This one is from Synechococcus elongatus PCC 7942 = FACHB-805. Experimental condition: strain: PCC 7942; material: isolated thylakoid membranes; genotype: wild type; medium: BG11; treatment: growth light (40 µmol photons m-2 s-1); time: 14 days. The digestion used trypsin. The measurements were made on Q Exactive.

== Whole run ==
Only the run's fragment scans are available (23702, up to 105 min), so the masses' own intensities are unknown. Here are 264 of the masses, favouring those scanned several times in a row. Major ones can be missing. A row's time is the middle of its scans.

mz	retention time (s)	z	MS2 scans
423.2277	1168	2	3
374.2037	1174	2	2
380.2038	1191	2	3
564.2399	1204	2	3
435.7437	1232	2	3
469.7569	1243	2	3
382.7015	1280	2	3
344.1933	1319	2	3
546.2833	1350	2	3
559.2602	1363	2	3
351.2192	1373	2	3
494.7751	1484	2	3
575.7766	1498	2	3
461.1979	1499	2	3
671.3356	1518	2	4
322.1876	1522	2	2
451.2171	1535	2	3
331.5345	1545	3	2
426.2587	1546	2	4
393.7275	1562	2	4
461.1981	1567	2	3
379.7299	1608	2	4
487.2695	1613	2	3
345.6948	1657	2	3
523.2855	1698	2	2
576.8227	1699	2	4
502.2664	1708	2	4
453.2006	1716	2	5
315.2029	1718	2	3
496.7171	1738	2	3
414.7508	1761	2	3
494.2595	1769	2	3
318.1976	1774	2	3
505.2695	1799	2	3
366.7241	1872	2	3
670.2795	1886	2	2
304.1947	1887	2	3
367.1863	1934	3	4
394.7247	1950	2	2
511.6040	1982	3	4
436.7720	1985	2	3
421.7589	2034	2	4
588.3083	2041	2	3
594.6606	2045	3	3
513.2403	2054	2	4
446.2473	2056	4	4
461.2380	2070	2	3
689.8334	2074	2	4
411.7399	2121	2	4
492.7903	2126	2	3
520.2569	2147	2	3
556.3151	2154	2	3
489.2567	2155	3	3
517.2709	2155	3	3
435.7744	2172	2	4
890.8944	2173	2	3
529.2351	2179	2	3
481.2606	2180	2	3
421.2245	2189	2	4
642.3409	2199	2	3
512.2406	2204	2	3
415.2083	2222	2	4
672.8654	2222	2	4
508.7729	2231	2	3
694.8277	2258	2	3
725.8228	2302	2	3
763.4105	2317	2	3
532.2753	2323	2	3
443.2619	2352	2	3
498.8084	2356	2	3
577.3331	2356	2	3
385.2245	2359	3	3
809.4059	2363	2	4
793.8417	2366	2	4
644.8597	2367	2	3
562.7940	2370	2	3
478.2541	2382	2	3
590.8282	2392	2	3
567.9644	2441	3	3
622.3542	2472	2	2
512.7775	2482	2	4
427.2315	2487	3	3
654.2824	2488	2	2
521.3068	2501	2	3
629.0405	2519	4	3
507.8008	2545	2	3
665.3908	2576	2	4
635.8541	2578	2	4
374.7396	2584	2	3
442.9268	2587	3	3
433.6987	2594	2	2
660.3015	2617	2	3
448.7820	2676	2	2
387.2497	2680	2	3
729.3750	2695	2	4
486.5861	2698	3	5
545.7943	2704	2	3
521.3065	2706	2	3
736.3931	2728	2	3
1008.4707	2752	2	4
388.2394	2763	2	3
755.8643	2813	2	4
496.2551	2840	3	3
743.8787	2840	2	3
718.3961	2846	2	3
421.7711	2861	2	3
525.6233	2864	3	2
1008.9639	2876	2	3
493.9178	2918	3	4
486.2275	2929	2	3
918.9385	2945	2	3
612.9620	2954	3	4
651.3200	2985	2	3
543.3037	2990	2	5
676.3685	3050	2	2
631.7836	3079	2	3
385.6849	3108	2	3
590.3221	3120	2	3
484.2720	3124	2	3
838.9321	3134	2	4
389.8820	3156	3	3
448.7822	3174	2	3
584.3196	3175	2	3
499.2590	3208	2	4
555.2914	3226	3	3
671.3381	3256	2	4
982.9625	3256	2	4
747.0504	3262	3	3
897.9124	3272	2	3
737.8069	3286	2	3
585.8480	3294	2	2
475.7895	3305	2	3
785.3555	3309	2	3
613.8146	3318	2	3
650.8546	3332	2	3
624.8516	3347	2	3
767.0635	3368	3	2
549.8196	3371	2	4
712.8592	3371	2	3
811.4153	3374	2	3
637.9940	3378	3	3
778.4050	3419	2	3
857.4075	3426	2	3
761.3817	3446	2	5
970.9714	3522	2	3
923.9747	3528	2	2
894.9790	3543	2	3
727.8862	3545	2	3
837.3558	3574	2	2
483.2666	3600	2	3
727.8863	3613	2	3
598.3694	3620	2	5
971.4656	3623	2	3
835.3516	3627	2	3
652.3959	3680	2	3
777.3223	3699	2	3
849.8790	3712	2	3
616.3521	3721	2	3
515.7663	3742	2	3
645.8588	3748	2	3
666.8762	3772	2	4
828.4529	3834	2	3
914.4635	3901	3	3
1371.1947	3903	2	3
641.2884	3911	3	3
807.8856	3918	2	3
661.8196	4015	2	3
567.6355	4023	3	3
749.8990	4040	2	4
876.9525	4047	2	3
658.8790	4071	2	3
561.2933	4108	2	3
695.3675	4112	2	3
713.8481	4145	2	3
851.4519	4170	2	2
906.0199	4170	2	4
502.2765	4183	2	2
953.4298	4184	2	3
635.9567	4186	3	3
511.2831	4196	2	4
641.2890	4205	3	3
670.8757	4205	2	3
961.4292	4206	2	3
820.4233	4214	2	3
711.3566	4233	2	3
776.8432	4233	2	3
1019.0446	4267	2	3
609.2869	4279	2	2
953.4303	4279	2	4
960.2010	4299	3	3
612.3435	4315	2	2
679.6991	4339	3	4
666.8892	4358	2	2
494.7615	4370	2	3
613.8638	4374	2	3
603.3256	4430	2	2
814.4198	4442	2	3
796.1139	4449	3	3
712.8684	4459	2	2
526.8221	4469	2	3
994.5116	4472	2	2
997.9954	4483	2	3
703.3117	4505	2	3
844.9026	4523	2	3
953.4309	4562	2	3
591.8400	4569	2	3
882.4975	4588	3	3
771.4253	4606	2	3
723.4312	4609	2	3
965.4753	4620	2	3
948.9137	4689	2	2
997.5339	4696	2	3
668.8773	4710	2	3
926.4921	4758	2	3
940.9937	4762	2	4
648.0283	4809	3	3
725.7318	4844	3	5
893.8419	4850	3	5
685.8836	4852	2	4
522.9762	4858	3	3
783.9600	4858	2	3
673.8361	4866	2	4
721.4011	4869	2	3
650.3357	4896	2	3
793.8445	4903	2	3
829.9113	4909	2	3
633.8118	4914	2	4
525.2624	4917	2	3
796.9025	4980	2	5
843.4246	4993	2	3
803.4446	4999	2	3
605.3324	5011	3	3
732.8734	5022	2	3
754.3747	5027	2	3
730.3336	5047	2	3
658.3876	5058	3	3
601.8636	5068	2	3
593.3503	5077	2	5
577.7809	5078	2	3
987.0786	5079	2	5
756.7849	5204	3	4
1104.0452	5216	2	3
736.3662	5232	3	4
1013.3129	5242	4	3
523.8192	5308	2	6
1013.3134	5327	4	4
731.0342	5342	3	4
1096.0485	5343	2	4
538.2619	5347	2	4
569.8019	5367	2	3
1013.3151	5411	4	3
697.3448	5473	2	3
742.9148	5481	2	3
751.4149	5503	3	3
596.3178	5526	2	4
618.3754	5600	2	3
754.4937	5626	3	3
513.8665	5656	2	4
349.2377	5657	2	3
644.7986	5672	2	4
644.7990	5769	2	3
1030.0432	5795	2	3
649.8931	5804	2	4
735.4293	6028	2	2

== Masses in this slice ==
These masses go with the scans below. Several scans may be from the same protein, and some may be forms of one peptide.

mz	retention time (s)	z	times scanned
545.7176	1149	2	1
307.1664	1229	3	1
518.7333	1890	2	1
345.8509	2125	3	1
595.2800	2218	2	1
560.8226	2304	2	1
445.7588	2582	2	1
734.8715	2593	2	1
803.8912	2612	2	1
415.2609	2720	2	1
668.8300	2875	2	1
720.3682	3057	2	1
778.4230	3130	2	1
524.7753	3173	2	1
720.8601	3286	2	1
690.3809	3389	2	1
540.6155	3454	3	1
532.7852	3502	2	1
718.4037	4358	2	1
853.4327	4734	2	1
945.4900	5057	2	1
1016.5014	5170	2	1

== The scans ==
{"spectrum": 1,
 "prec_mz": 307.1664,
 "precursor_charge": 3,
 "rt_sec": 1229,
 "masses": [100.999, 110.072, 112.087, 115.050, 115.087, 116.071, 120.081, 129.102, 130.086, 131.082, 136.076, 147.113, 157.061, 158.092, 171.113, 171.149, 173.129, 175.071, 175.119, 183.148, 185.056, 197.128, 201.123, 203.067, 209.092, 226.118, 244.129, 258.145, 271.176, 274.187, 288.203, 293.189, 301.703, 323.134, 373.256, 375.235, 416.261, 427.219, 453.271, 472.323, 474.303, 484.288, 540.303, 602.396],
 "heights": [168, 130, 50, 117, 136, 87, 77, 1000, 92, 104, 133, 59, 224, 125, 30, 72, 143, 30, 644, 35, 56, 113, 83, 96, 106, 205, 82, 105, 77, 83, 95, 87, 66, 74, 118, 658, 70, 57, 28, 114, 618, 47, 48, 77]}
Peak identities:
175.119 → y1
288.203 → y2
375.235 → y3
474.303 → y4
602.396 → y5
301.703 → y5 2+
203.067 → b2
158.092 → y1-NH3
271.176 → y2-NH3
293.189 → y5-NH3 2+
185.056 → b2-H2O
175.071 → a2
112.087 → Imm-R-NH3
Peptide call: SDDKVSLR
Conf.: 99%
From: DUF2808 domain-containing protein (Synpcc7942_1613, Q31MS6)

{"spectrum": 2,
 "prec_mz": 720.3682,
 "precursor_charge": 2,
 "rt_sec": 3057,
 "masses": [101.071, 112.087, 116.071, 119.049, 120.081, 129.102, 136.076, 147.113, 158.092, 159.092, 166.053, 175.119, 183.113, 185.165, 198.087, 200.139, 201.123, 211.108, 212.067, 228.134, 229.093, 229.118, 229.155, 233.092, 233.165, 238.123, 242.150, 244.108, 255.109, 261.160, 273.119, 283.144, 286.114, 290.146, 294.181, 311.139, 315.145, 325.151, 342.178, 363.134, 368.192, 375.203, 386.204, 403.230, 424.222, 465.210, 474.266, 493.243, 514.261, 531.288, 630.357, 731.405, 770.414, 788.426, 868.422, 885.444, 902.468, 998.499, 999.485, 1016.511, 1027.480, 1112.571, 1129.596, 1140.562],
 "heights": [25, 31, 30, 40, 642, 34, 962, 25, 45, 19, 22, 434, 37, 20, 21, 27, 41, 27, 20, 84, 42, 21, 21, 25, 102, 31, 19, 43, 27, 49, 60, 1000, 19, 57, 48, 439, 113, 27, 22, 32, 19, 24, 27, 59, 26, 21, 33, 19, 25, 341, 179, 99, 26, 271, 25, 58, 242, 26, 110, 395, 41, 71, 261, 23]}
Peak identities:
175.119 → y1
290.146 → y2
403.230 → y3
474.266 → y4
531.288 → y5
630.357 → y6
731.405 → y7
788.426 → y8
902.468 → y9
1016.511 → y10
1129.596 → y11
311.139 → b2
424.222 → b3
158.092 → y1-NH3
273.119 → y2-NH3
386.204 → y3-NH3
514.261 → y5-NH3
770.414 → y8-H2O
885.444 → y9-NH3
998.499 → y10-H2O
999.485 → y10-NH3
1112.571 → y11-NH3
283.144 → a2
183.113 → TV-H2O internal
200.139 → LN-CO internal
201.123 → TV internal
228.134 → LN internal
229.093 → NN internal
229.118 → LD internal
233.165 → FL-CO internal
242.150 → GAL internal
261.160 → FL internal
286.114 → NNG internal
342.178 → LNN internal
375.203 → FLN internal
112.087 → Imm-R-NH3
120.081 → Imm-F
136.076 → Imm-Y
Peptide call: YFLNNGTVGALDR
Conf.: 99%
From: DUF2808 domain-containing protein (Synpcc7942_1613, Q31MS6)

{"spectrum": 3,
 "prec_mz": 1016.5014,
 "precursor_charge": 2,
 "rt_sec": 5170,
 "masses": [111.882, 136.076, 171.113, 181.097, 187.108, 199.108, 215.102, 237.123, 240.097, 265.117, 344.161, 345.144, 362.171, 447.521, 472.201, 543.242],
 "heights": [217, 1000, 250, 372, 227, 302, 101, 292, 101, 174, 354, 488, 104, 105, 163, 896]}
Peak identities:
345.144 → y2
215.102 → b2
472.201 → b4
543.242 → b5
187.108 → a2
171.113 → PT-CO internal
181.097 → PT-H2O internal
199.108 → PT internal
237.123 → TY-CO internal
265.117 → TY internal
344.161 → TYP-H2O internal
362.171 → TYP internal
136.076 → Imm-Y
Peptide call: DVEQAIQQLTVTYPTYY
Conf.: 70%
From: DUF2808 domain-containing protein (Synpcc7942_1613, Q31MS6), if the peptide is right

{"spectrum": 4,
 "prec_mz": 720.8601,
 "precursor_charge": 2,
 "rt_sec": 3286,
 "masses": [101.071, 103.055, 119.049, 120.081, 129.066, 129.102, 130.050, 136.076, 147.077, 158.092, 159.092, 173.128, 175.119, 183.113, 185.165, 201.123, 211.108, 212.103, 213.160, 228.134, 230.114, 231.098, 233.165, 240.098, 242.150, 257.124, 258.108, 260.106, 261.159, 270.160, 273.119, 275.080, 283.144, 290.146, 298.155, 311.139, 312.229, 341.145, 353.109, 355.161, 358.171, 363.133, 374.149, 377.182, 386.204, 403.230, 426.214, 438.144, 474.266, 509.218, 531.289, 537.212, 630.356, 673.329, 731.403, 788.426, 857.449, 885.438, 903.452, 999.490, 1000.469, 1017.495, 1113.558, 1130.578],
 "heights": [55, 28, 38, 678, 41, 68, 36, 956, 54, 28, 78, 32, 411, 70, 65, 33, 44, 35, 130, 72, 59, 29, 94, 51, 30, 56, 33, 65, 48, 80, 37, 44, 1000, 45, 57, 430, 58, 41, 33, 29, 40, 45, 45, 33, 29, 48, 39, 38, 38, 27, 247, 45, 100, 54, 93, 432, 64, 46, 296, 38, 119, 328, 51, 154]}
Compared with scan 2, the neutral mass is about 0.98 Da heavier. Shared peaks include that scan's y1, y2, y3, y4, y5, y6, y7 and y8. Shifted by that mass: that scan's y9 to 903.452, y10 to 1017.495, y11 to 1130.578.
Peak identities:
175.119 → y1
290.146 → y2
403.230 → y3
474.266 → y4
531.289 → y5
630.356 → y6
731.403 → y7
788.426 → y8
903.452 → y9
1017.495 → y10
1130.578 → y11
311.139 → b2
158.092 → y1-NH3
273.119 → y2-NH3
386.204 → y3-NH3
885.438 → y9-H2O
999.490 → y10-H2O
1000.469 → y10-NH3
1113.558 → y11-NH3
283.144 → a2
101.071 → GA-CO internal
129.066 → GA internal
173.128 → TV-CO internal
183.113 → TV-H2O internal
201.123 → TV internal
228.134 → LN internal
233.165 → FL-CO internal
242.150 → GAL internal
261.159 → FL internal
120.081 → Imm-F
136.076 → Imm-Y
Peptide call: YFLNN[Deamidated]GTVGALDR
Conf.: 99%
From: DUF2808 domain-containing protein (Synpcc7942_1613, Q31MS6)

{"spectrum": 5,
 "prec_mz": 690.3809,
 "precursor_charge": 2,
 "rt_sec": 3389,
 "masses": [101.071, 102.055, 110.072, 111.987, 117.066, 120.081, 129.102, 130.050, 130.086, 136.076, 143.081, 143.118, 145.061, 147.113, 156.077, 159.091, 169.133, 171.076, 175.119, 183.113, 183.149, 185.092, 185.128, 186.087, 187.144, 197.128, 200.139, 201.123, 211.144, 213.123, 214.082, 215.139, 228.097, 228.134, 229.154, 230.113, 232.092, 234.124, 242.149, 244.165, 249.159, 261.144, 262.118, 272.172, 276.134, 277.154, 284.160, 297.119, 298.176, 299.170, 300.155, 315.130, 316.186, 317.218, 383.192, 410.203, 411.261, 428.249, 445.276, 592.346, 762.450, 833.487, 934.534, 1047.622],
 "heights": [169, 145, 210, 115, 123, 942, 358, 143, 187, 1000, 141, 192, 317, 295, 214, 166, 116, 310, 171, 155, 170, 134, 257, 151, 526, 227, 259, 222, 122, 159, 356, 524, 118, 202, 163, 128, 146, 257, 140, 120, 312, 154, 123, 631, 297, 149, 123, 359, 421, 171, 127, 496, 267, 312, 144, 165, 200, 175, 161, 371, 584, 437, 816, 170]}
Peak identities:
147.113 → y1
317.218 → y3
445.276 → y4
592.346 → y5
762.450 → y7
833.487 → y8
934.534 → y9
1047.622 → y10
145.061 → b2
232.092 → b3
129.102 → y1-H2O
130.086 → y1-NH3
428.249 → y4-NH3
214.082 → b3-H2O
315.130 → b4-H2O
117.066 → a2
230.113 → TAG internal
242.149 → AGL internal
298.176 → TLT-H2O internal
299.170 → QGL internal
316.186 → TLT internal
101.071 → Imm-Q
120.081 → Imm-F
Peptide call: SGSTLTAGLFQGLK
Conf.: 99%
From: Undecaprenyl-diphosphatase (uppP, Q31LS2)

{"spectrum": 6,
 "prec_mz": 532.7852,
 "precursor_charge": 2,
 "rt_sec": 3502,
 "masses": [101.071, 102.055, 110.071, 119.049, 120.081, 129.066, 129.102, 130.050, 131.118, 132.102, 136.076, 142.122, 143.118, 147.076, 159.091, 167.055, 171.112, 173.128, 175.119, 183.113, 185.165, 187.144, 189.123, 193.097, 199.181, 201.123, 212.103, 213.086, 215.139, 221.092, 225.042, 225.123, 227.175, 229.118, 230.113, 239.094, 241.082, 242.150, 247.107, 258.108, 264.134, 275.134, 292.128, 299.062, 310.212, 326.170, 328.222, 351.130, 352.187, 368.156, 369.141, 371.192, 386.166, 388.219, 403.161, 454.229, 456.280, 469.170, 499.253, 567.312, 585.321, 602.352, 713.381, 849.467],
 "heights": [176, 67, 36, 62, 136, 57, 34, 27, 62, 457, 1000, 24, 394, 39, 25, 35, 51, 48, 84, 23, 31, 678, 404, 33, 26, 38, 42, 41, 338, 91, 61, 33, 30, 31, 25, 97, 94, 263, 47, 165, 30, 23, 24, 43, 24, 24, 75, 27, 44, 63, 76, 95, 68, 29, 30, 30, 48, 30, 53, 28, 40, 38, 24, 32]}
Peak identities:
132.102 → y1
189.123 → y2
352.187 → y3
215.139 → b2
328.222 → b3
456.280 → b4
585.321 → b5
713.381 → b6
171.112 → y2-H2O
310.212 → b3-H2O
567.312 → b5-H2O
187.144 → a2
193.097 → YG-CO internal
199.181 → IL-CO internal
221.092 → YG internal
227.175 → IL internal
230.113 → QE-CO internal
242.150 → LQ internal
258.108 → QE internal
264.134 → QY-CO internal
292.128 → QY internal
368.156 → QEQ-H2O internal
371.192 → LQE internal
386.166 → QEQ internal
499.253 → LQEQ internal
101.071 → Imm-Q
102.055 → Imm-E
136.076 → Imm-Y
Peptide call: TILQEQYGL
Conf.: 99%
From: Protoporphyrinogen IX oxidase (Synpcc7942_0849, Q31PY9)

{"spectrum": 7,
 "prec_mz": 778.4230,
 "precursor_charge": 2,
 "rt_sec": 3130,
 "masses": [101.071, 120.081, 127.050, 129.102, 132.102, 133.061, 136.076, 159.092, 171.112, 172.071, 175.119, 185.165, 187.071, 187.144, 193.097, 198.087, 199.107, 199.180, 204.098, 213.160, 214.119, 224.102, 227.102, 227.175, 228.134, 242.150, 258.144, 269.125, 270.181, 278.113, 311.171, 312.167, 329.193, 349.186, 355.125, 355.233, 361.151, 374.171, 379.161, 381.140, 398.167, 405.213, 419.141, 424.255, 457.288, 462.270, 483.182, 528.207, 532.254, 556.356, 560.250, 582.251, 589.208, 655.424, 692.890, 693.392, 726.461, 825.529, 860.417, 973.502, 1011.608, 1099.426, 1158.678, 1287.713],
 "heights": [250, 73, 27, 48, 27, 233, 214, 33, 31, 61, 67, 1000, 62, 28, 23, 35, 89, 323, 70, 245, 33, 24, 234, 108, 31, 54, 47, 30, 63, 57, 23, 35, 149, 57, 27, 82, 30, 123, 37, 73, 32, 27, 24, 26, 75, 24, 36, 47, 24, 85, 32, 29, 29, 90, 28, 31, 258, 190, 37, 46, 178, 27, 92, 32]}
Peak identities:
175.119 → y1
329.193 → y3
457.288 → y4
556.356 → y5
655.424 → y6
726.461 → y7
825.529 → y8
1011.608 → y9
1158.678 → y10
1287.713 → y11
692.890 → y12 2+
172.071 → b2
269.125 → b3
398.167 → b4
312.167 → y3-NH3
381.140 → b4-NH3
528.207 → b5-NH3
270.181 → VAV internal
374.171 → PEF internal
560.250 → PEFW internal
120.081 → Imm-F
159.092 → Imm-W
693.392 → y12 2+ 13C
Peptide call: GNPEFWVAVVKPGR
Conf.: 99%
From: Large ribosomal subunit protein uL16 (rplP, Q31L14)

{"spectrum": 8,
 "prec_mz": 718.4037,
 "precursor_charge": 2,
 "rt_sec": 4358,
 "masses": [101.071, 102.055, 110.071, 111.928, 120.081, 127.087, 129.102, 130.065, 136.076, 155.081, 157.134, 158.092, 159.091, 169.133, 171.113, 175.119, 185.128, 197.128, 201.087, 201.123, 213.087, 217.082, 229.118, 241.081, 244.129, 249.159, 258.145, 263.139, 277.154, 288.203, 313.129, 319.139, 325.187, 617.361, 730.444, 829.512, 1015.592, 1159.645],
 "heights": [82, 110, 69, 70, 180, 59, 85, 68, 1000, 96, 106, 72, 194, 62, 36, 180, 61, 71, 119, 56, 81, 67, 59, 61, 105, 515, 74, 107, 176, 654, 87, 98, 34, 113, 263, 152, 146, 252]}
Peak identities:
175.119 → y1
288.203 → y2
617.361 → y5
730.444 → y6
829.512 → y7
1015.592 → y8
1159.645 → y10
277.154 → b2
158.092 → y1-NH3
249.159 → a2
171.113 → LG internal
201.123 → ID-CO internal
229.118 → ID internal
258.145 → LGS internal
136.076 → Imm-Y
159.091 → Imm-W
Peptide call: YLGSWVLTIDLR
Conf.: 95%
From: DUF2808 domain-containing protein (Synpcc7942_1613, Q31MS6)

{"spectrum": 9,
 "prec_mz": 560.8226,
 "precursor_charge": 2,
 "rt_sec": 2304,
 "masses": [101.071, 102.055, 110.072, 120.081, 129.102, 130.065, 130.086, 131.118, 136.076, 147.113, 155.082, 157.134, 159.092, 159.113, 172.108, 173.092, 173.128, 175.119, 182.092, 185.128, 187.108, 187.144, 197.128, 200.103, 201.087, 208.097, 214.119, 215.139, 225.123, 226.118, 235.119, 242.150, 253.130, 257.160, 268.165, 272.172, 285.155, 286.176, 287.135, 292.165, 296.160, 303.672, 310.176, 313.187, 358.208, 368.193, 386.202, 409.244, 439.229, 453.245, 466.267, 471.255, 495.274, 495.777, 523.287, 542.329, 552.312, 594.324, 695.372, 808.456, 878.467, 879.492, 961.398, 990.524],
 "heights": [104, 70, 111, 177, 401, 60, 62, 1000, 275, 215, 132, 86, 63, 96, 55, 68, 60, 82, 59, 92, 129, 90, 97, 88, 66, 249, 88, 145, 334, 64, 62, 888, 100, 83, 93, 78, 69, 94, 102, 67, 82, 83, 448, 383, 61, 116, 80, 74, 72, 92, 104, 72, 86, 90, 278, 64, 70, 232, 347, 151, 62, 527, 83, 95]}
Peak identities:
147.113 → y1
310.176 → y2
409.244 → y3
466.267 → y4
523.287 → y5
594.324 → y6
695.372 → y7
808.456 → y8
879.492 → y9
242.150 → b2
313.187 → b3
129.102 → y1-H2O
130.086 → y1-NH3
292.165 → y2-H2O
990.524 → y10-NH3
495.274 → y10-H2O 2+
225.123 → b2-NH3
296.160 → b3-NH3
552.312 → parent-NH3 2+
155.082 → TA-H2O internal
157.134 → AL-CO internal
172.108 → QA-CO internal
173.092 → TA internal
185.128 → AL internal
187.144 → LT-CO internal
197.128 → LT-H2O internal
200.103 → QA internal
214.119 → GGV internal
215.139 → LT internal
268.165 → ALT-H2O internal
285.155 → AGGV internal
286.176 → ALT internal
287.135 → TAGG internal
101.071 → Imm-Q
136.076 → Imm-Y
495.777 → y10-H2O 2+ 13C
Peptide call: LQALTAGGVYK
Conf.: 99%
From: Nuclear transport factor 2 family protein (Synpcc7942_2311, Q31KS8)

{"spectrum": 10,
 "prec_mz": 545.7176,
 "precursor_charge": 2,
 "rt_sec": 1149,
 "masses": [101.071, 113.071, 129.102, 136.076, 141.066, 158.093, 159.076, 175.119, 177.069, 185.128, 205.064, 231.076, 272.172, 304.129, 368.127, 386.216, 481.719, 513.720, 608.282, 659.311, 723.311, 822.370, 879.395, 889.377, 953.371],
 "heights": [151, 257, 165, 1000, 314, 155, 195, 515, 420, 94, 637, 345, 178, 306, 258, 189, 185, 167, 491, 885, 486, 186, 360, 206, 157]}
Peak identities:
175.119 → y1
608.282 → y5
723.311 → y6
205.064 → b2
368.127 → b3
158.093 → y1-NH3
386.216 → y3-CH4SO
659.311 → y6-CH4SO
822.370 → y7-CH4SO
879.395 → y8-CH4SO
141.066 → b2-CH4SO
304.129 → b3-CH4SO
177.069 → a2
513.720 → parent-CH4SO 2+
159.076 → SA internal
101.071 → Imm-Q
136.076 → Imm-Y
Peptide call: M[Oxidation]GYDSAM[Oxidation]QR
Conf.: 95%
From: Nuclear transport factor 2 family protein (Synpcc7942_2311, Q31KS8)

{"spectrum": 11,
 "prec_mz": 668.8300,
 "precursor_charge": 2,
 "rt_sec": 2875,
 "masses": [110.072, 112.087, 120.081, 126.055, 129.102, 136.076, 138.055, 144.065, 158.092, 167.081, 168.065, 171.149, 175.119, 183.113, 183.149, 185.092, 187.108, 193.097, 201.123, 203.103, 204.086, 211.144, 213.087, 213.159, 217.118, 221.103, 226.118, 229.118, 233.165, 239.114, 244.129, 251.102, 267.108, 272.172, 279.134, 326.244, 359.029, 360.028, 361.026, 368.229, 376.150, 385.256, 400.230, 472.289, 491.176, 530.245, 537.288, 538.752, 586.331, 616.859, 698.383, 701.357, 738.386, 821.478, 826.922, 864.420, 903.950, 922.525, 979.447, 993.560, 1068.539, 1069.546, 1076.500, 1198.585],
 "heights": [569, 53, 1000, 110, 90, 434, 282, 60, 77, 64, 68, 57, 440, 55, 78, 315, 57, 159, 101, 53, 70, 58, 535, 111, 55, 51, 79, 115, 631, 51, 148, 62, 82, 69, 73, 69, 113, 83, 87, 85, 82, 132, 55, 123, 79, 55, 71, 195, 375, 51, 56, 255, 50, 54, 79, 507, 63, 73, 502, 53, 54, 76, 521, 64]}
Peak identities:
175.119 → y1
385.256 → y3
472.289 → y4
586.331 → y5
701.357 → y6
864.420 → y7
979.447 → y8
1076.500 → y9
538.752 → y9 2+
158.092 → y1-NH3
368.229 → y3-NH3
530.245 → y9-NH3 2+
233.165 → a2
167.081 → SP-H2O internal
183.149 → IP-CO internal
185.092 → SP internal
211.144 → IP internal
213.087 → PD internal
376.150 → PDY internal
491.176 → PDYD internal
112.087 → Imm-R-NH3
120.081 → Imm-F
136.076 → Imm-Y
Peptide call: FIPDYDNSPLR
Conf.: 99%
From: Undecaprenyl-diphosphatase (uppP, Q31LS2)

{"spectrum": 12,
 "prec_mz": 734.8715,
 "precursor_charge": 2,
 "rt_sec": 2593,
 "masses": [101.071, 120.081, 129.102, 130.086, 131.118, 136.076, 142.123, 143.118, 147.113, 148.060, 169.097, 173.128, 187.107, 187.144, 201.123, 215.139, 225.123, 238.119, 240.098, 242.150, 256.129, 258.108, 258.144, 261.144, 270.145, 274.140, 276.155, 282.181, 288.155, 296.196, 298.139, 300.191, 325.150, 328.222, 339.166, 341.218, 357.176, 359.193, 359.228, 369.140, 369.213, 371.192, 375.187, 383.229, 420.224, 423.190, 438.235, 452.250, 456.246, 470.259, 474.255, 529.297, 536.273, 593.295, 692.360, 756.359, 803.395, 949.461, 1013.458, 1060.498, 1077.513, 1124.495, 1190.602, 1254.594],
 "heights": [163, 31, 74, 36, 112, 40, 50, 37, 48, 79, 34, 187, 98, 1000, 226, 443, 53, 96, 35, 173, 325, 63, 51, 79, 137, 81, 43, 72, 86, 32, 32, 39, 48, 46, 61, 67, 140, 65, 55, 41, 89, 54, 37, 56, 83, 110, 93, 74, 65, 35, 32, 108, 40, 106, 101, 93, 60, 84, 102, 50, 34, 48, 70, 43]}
Against scan 6, this peptide measures about 404.17 Da heavier. Recurring here: scan 6's b2 and b3. Moved by the same mass: scan 6's y1 to 536.273 (y4 here), y2 to 593.295 (y5 here), y3 to 756.359 (y6 here).
Peak identities:
147.113 → y1
276.155 → y2
423.190 → y3
536.273 → y4
593.295 → y5
756.359 → y6
1013.458 → y8
1254.594 → y10
215.139 → b2
328.222 → b3
129.102 → y1-H2O
130.086 → y1-NH3
258.144 → y2-H2O
359.193 → y3-CH4SO
529.297 → y5-CH4SO
692.360 → y6-CH4SO
949.461 → y8-CH4SO
1077.513 → y9-CH4SO
1124.495 → y9-NH3
1190.602 → y10-CH4SO
187.144 → a2
371.192 → LQE internal
101.071 → Imm-Q
136.076 → Imm-Y
Peptide call: TILQEQYGLM[Oxidation]EK
Conf.: 99%
From: Protoporphyrinogen IX oxidase (Synpcc7942_0849, Q31PY9)

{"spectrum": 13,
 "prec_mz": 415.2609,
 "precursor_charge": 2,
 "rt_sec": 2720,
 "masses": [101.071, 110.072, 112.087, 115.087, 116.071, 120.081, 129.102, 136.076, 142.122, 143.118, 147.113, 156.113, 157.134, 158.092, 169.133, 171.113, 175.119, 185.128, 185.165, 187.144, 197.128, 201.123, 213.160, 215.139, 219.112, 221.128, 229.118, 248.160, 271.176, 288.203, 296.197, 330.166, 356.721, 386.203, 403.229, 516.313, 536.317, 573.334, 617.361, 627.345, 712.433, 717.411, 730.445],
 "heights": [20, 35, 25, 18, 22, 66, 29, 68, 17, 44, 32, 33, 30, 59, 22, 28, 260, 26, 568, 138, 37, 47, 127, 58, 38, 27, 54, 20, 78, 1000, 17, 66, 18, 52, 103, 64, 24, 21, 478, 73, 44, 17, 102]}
Relative to scan 8, this peptide measures about 606.29 Da lighter. Recurring here: scan 8's y1, y2, y5 and y6.
Peak identities:
175.119 → y1
288.203 → y2
403.229 → y3
516.313 → y4
617.361 → y5
730.445 → y6
213.160 → b2
158.092 → y1-NH3
271.176 → y2-NH3
386.203 → y3-NH3
712.433 → y6-H2O
356.721 → y6-H2O 2+
296.197 → b3-H2O
185.165 → a2
187.144 → LT-CO internal
197.128 → LT-H2O internal
201.123 → ID-CO internal
215.139 → LT internal
229.118 → ID internal
330.166 → TID internal
112.087 → Imm-R-NH3
Peptide call: VLTIDLR
Conf.: 99%
From: DUF2808 domain-containing protein (Synpcc7942_1613, Q31MS6)

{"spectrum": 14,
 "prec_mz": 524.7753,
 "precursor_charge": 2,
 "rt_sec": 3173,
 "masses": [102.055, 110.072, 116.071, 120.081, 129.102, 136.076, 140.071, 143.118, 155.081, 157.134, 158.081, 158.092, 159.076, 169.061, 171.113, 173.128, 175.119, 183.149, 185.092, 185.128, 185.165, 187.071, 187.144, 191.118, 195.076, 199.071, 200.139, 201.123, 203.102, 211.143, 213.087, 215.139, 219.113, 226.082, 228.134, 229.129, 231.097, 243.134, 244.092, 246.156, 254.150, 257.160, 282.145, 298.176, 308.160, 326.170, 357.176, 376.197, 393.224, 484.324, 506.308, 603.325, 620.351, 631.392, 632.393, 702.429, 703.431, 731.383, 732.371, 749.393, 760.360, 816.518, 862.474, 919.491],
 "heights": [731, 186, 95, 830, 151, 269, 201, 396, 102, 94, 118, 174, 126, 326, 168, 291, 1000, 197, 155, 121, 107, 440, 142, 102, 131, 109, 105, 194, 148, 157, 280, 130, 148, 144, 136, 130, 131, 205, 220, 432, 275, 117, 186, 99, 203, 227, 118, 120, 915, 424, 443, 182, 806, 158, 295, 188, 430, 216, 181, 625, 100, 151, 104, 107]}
Peak identities:
175.119 → y1
246.156 → y2
393.224 → y3
506.308 → y4
620.351 → y5
749.393 → y6
862.474 → y7
919.491 → y8
187.071 → b2
158.092 → y1-NH3
229.129 → y2-NH3
376.197 → y3-NH3
603.325 → y5-NH3
731.383 → y6-H2O
732.371 → y6-NH3
169.061 → b2-H2O
282.145 → b3-H2O
102.055 → a1
159.076 → a2
143.118 → GL-CO internal
171.113 → GL internal
191.118 → FA-CO internal
200.139 → NI-CO internal
215.139 → LE-CO internal
219.113 → FA internal
226.082 → EN-H2O internal
228.134 → NI internal
243.134 → LE internal
244.092 → EN internal
357.176 → LEN internal
120.081 → Imm-F
Peptide call: EGLENIFAR
Conf.: 99%
From: Serine--glyoxylate transaminase (Synpcc7942_0191, Q31RU6)

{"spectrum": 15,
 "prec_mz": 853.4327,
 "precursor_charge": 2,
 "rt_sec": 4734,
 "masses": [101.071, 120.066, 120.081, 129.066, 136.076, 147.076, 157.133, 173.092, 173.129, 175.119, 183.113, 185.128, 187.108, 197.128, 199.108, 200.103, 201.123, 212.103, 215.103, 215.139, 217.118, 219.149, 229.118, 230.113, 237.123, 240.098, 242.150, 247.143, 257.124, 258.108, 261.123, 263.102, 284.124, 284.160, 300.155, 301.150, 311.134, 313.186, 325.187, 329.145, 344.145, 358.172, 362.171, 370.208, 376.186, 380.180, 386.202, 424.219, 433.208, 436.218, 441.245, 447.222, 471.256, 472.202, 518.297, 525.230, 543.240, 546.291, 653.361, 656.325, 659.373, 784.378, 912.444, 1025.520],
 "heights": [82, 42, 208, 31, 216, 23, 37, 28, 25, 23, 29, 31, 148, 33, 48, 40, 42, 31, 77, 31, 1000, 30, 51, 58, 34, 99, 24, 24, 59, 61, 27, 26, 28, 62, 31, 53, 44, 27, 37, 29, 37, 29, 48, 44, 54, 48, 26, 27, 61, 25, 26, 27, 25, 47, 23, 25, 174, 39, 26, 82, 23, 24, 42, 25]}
Peak identities:
120.066 → y1
217.118 → y2
380.180 → y3
215.103 → b2
344.145 → b3
472.202 → b4
543.240 → b5
656.325 → b6
784.378 → b7
912.444 → b8
1025.520 → b9
199.108 → y2-H2O
362.171 → y3-H2O
525.230 → b5-H2O
187.108 → a2
157.133 → AI-CO internal
173.129 → TV-CO internal
183.113 → TV-H2O internal
185.128 → AI internal
197.128 → LT-H2O internal
200.103 → QA internal
201.123 → TV internal
215.139 → LT internal
229.118 → VE internal
230.113 → EQ-CO internal
240.098 → EQ-H2O internal
242.150 → IQ internal
257.124 → QQ internal
258.108 → EQ internal
261.123 → YP internal
311.134 → EQA-H2O internal
313.186 → QAI internal
329.145 → EQA internal
370.208 → IQQ internal
441.245 → QAIQ internal
471.256 → QQLT internal
101.071 → Imm-Q
136.076 → Imm-Y
Peptide call: DVEQAIQQLTVTYPT
Conf.: 99%
From: DUF2808 domain-containing protein (Synpcc7942_1613, Q31MS6)

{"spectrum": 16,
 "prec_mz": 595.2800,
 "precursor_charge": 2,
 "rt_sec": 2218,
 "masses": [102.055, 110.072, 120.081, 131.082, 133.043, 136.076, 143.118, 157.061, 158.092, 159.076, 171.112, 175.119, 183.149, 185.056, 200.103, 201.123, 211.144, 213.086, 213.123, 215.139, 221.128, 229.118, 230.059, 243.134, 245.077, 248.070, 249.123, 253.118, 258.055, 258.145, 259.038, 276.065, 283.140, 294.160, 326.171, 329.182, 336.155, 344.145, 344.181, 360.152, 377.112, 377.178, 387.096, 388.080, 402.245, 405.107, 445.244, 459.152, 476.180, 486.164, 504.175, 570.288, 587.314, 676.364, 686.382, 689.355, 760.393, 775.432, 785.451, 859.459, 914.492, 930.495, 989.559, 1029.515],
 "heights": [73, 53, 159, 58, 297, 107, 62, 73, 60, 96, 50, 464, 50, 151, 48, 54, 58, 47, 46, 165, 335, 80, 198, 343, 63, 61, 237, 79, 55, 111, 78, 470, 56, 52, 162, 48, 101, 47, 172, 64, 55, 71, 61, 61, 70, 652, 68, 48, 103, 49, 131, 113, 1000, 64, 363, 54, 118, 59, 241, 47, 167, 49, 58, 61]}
Peak identities:
175.119 → y1
377.178 → y3
587.314 → y5
294.160 → y5 2+
686.382 → y6
785.451 → y7
914.492 → y8
1029.515 → y9
276.065 → b2
405.107 → b3
504.175 → b4
158.092 → y1-NH3
360.152 → y3-NH3
570.288 → y5-NH3
258.055 → b2-H2O
387.096 → b3-H2O
486.164 → b4-H2O
133.043 → a1
248.070 → a2
377.112 → a3
476.180 → a4
183.149 → PL-CO internal
201.123 → LS internal
211.144 → PL internal
229.118 → EV internal
245.077 → DE internal
344.145 → DEV internal
102.055 → Imm-E
Peptide call: C[Carbamidomethyl]DEVVPLSDR
Conf.: 99%
From: DUF2808 domain-containing protein (Synpcc7942_1613, Q31MS6)

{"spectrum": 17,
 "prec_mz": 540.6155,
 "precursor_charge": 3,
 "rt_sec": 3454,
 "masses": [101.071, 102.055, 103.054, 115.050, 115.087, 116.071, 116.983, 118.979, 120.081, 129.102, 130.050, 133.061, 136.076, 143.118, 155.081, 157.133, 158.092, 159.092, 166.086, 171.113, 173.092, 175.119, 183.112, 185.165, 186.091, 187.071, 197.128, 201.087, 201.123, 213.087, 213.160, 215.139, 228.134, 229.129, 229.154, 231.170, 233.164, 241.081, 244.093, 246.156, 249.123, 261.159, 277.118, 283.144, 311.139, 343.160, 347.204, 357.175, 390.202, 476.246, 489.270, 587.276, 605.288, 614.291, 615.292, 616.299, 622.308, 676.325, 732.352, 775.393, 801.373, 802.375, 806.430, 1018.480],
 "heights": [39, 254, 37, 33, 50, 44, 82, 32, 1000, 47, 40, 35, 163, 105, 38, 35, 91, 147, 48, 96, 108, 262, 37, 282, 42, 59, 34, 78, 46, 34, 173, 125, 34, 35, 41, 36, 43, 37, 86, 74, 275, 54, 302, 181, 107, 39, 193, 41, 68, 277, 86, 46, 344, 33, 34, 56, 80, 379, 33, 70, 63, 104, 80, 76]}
Peak identities:
175.119 → y1
246.156 → y2
347.204 → y3
476.246 → y4
605.288 → y5
676.325 → y6
775.393 → y7
1018.480 → y10
213.160 → b2
489.270 → b4
158.092 → y1-NH3
229.129 → y2-NH3
587.276 → y5-H2O
185.165 → a2
115.050 → GG internal
143.118 → IG-CO internal
155.081 → TA-H2O internal
171.113 → IG internal
173.092 → TA internal
187.071 → GE internal
201.087 → AE internal
228.134 → IGG internal
233.164 → LF-CO internal
244.093 → GGE internal
249.123 → FE-CO internal
261.159 → LF internal
277.118 → FE internal
343.160 → GGEV internal
357.175 → EIGG internal
390.202 → LFE internal
102.055 → Imm-E
120.081 → Imm-F
Peptide call: VLFEIGGEVAEETAR
Conf.: 99%
From: Large ribosomal subunit protein uL16 (rplP, Q31L14)

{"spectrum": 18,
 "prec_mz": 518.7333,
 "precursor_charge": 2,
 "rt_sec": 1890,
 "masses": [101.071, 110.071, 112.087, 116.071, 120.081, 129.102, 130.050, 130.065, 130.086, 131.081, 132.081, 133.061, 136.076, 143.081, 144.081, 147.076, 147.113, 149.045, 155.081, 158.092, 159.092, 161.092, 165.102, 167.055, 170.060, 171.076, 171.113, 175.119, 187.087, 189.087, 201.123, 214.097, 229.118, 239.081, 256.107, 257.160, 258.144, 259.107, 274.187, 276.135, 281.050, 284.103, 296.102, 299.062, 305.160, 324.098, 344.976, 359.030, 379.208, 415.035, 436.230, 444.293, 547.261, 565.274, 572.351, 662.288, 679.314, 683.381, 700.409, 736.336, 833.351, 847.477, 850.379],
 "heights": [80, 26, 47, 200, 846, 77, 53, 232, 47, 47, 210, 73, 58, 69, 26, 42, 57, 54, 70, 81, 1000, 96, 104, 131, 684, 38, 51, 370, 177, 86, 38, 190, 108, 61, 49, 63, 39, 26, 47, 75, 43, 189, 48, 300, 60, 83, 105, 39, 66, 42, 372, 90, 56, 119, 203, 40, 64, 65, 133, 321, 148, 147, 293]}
Peak identities:
175.119 → y1
379.208 → y3
436.230 → y4
565.274 → y5
679.314 → y6
736.336 → y7
850.379 → y8
158.092 → y1-NH3
305.160 → y2-NH3
547.261 → y5-H2O
662.288 → y6-NH3
833.351 → y8-NH3
284.103 → b2-NH3
112.087 → Imm-R-NH3
120.081 → Imm-F
159.092 → Imm-W
Peptide call: WNGNEGGFR
Conf.: 99%
From: DUF2808 domain-containing protein (Synpcc7942_1613, Q31MS6)

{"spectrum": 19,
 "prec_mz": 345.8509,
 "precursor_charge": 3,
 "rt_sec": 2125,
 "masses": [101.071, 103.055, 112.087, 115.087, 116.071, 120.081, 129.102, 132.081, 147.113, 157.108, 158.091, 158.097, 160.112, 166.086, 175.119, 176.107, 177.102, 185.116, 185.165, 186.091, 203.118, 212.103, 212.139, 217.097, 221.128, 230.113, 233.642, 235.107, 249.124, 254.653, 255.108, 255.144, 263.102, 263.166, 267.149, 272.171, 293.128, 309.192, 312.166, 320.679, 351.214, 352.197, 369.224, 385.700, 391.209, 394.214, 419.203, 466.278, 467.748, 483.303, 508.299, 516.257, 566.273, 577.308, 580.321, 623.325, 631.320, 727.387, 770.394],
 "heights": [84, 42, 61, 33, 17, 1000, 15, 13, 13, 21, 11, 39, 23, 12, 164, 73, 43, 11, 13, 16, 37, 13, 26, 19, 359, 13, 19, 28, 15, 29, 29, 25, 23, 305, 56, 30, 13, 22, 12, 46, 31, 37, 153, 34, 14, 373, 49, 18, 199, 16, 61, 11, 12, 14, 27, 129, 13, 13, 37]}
Peak identities:
175.119 → y1
272.171 → y2
369.224 → y3
185.116 → y3 2+
263.166 → y4 2+
320.679 → y5 2+
394.214 → y6 2+
467.748 → y7 2+
249.124 → b2
157.108 → y1-H2O
158.091 → y1-NH3
255.144 → y2-NH3
351.214 → y3-H2O
352.197 → y3-NH3
508.299 → y4-NH3
254.653 → y4-NH3 2+
623.325 → y5-NH3
312.166 → y5-NH3 2+
770.394 → y6-NH3
385.700 → y6-NH3 2+
221.128 → a2
235.107 → FD-CO internal
263.102 → FD internal
419.203 → FDR internal
516.257 → FDRP internal
566.273 → FFDR internal
112.087 → Imm-R-NH3
120.081 → Imm-F
Peptide call: TFFDRPPR
Conf.: 99%
From: DUF2808 domain-containing protein (Synpcc7942_0595, Q31QP2)

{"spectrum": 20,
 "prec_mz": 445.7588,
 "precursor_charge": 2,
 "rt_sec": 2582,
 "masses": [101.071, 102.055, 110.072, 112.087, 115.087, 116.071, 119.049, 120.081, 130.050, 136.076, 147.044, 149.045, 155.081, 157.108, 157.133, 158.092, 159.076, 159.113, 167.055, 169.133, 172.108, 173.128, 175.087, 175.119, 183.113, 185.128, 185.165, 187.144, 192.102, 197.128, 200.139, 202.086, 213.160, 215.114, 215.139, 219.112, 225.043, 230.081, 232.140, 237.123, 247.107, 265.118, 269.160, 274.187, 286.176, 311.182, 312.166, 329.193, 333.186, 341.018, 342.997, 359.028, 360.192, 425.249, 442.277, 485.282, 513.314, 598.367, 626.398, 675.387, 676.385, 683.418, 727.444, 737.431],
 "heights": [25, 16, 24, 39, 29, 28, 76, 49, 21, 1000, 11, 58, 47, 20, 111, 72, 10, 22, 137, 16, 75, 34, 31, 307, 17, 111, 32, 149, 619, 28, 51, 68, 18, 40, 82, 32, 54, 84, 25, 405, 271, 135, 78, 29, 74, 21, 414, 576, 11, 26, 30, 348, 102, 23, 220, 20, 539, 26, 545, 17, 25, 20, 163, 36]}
Peak identities:
175.119 → y1
232.140 → y2
329.193 → y3
442.277 → y4
513.314 → y5
626.398 → y6
727.444 → y7
265.118 → b2
157.108 → y1-H2O
158.092 → y1-NH3
215.114 → y2-NH3
311.182 → y3-H2O
312.166 → y3-NH3
425.249 → y4-NH3
247.107 → b2-H2O
360.192 → b3-H2O
237.123 → a2
155.081 → PG internal
157.133 → LA-CO internal
185.128 → LA internal
187.144 → TL-CO internal
197.128 → TL-H2O internal
215.139 → TL internal
286.176 → TLA internal
112.087 → Imm-R-NH3
136.076 → Imm-Y
Peptide call: YTLAIPGR
Conf.: 99%
From: DUF2808 domain-containing protein (Synpcc7942_1613, Q31MS6)

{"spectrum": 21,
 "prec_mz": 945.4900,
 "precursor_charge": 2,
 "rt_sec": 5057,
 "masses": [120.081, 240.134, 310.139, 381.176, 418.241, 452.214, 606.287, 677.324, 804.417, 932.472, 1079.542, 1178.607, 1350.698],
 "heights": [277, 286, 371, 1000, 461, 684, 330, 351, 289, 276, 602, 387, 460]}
Peak identities:
418.241 → y4
804.417 → y8
932.472 → y9
1079.542 → y10
1178.607 → y11
1350.698 → y13
310.139 → b3-NH3
381.176 → b4-NH3
452.214 → b5-NH3
240.134 → PAA internal
120.081 → Imm-F
Peptide call: QTPAAATAVFQSLADAATR
Conf.: 90%
From: Nuclear transport factor 2 family protein (Synpcc7942_2311, Q31KS8)

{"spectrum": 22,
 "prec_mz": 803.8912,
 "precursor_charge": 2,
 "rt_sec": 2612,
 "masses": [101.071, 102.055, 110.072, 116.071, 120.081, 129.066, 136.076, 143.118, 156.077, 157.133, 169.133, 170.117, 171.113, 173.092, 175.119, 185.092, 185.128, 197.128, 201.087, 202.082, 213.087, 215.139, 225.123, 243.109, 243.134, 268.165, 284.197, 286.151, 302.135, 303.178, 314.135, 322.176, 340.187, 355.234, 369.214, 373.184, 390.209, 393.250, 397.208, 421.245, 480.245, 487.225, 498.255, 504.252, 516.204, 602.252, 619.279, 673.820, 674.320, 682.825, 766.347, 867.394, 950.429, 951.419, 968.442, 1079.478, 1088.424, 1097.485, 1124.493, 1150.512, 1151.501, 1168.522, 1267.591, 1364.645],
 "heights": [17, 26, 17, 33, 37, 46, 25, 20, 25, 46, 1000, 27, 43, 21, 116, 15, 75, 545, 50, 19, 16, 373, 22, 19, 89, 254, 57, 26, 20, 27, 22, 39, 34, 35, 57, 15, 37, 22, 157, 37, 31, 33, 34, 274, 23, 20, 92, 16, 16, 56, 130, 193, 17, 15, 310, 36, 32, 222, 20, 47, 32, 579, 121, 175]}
Peak identities:
175.119 → y1
303.178 → y2
390.209 → y3
504.252 → y4
619.279 → y5
766.347 → y6
867.394 → y7
968.442 → y8
1097.485 → y9
1168.522 → y10
1267.591 → y11
1364.645 → y12
682.825 → y12 2+
243.134 → b2
340.187 → b3
286.151 → y2-NH3
373.184 → y3-NH3
487.225 → y4-NH3
602.252 → y5-NH3
950.429 → y8-H2O
951.419 → y8-NH3
1079.478 → y9-H2O
1150.512 → y10-H2O
1151.501 → y10-NH3
673.820 → y12-H2O 2+
225.123 → b2-H2O
322.176 → b3-H2O
421.245 → b4-H2O
102.055 → a1
215.139 → a2
143.118 → VA-CO internal
169.133 → PV-CO internal
171.113 → VA internal
173.092 → AE-CO internal
197.128 → PV internal
201.087 → AE internal
202.082 → NS internal
268.165 → PVA internal
302.135 → AET internal
397.208 → PVAE internal
498.255 → PVAET internal
101.071 → Imm-Q
120.081 → Imm-F
674.320 → y12-H2O 2+ 13C
Peptide call: EIPVAETTFDNSQR
Conf.: 99%
From: DUF2808 domain-containing protein (Synpcc7942_0595, Q31QP2)

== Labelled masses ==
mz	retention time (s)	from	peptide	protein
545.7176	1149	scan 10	M[Oxidation]GYDSAM[Oxidation]QR	Nuclear transport factor 2 family protein (Q31KS8)
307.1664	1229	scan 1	SDDKVSLR	DUF2808 domain-containing protein (Q31MS6)
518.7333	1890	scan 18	WNGNEGGFR	DUF2808 domain-containing protein (Q31MS6)
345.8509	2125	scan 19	TFFDRPPR	DUF2808 domain-containing protein (Q31QP2)
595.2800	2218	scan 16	C[Carbamidomethyl]DEVVPLSDR	DUF2808 domain-containing protein (Q31MS6)
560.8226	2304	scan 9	LQALTAGGVYK	Nuclear transport factor 2 family protein (Q31KS8)
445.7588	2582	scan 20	YTLAIPGR	DUF2808 domain-containing protein (Q31MS6)
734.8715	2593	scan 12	TILQEQYGLM[Oxidation]EK	Protoporphyrinogen IX oxidase (Q31PY9)
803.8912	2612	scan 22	EIPVAETTFDNSQR	DUF2808 domain-containing protein (Q31QP2)
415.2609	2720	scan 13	VLTIDLR	DUF2808 domain-containing protein (Q31MS6)
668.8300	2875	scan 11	FIPDYDNSPLR	uppP
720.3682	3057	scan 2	YFLNNGTVGALDR	DUF2808 domain-containing protein (Q31MS6)
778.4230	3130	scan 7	GNPEFWVAVVKPGR	rplP
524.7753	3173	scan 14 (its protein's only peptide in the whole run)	EGLENIFAR	Serine--glyoxylate transaminase (Q31RU6) (rests on one peptide)
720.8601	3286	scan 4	YFLNN[Deamidated]GTVGALDR	DUF2808 domain-containing protein (Q31MS6)
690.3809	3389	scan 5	SGSTLTAGLFQGLK	uppP
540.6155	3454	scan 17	VLFEIGGEVAEETAR	rplP
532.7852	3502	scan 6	TILQEQYGL	Protoporphyrinogen IX oxidase (Q31PY9)
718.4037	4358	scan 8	YLGSWVLTIDLR	DUF2808 domain-containing protein (Q31MS6)
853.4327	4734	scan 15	DVEQAIQQLTVTYPT	DUF2808 domain-containing protein (Q31MS6)
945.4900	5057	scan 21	QTPAAATAVFQSLADAATR	Nuclear transport factor 2 family protein (Q31KS8)
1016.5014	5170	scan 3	DVEQAIQQLTVTYPTYY (uncertain)	DUF2808 domain-containing protein (Q31MS6), if the peptide is right

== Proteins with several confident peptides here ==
- Scans 1, 2, 4, 8, 13, 15, 16, 18 and 20: 8 peptides of DUF2808 domain-containing protein (Synpcc7942_1613, Q31MS6). These scans cover residues 39-47, 51-86, 93-100, 113-122 and 178-189 of its 191 residues. Scan 3 may belong here too.
- Scans 5 and 11: 2 peptides of Undecaprenyl-diphosphatase (uppP, Q31LS2). These scans cover residues 117-127 and 182-195 of its 288 residues.
- Scans 6 and 12: 2 peptides of Protoporphyrinogen IX oxidase (Synpcc7942_0849, Q31PY9). These scans cover residues 51-62 of its 203 residues.
- Scans 7 and 17: 2 peptides of Large ribosomal subunit protein uL16 (rplP, Q31L14). These scans cover residues 88-116 of its 142 residues.
- Scans 9, 10 and 21: 3 peptides of Nuclear transport factor 2 family protein (Synpcc7942_2311, Q31KS8). These scans cover residues 28-46, 69-77 and 209-219 of its 259 residues.
- Scans 19 and 22: 2 peptides of DUF2808 domain-containing protein (Synpcc7942_0595, Q31QP2). These scans cover residues 28-35 and 102-115 of its 182 residues.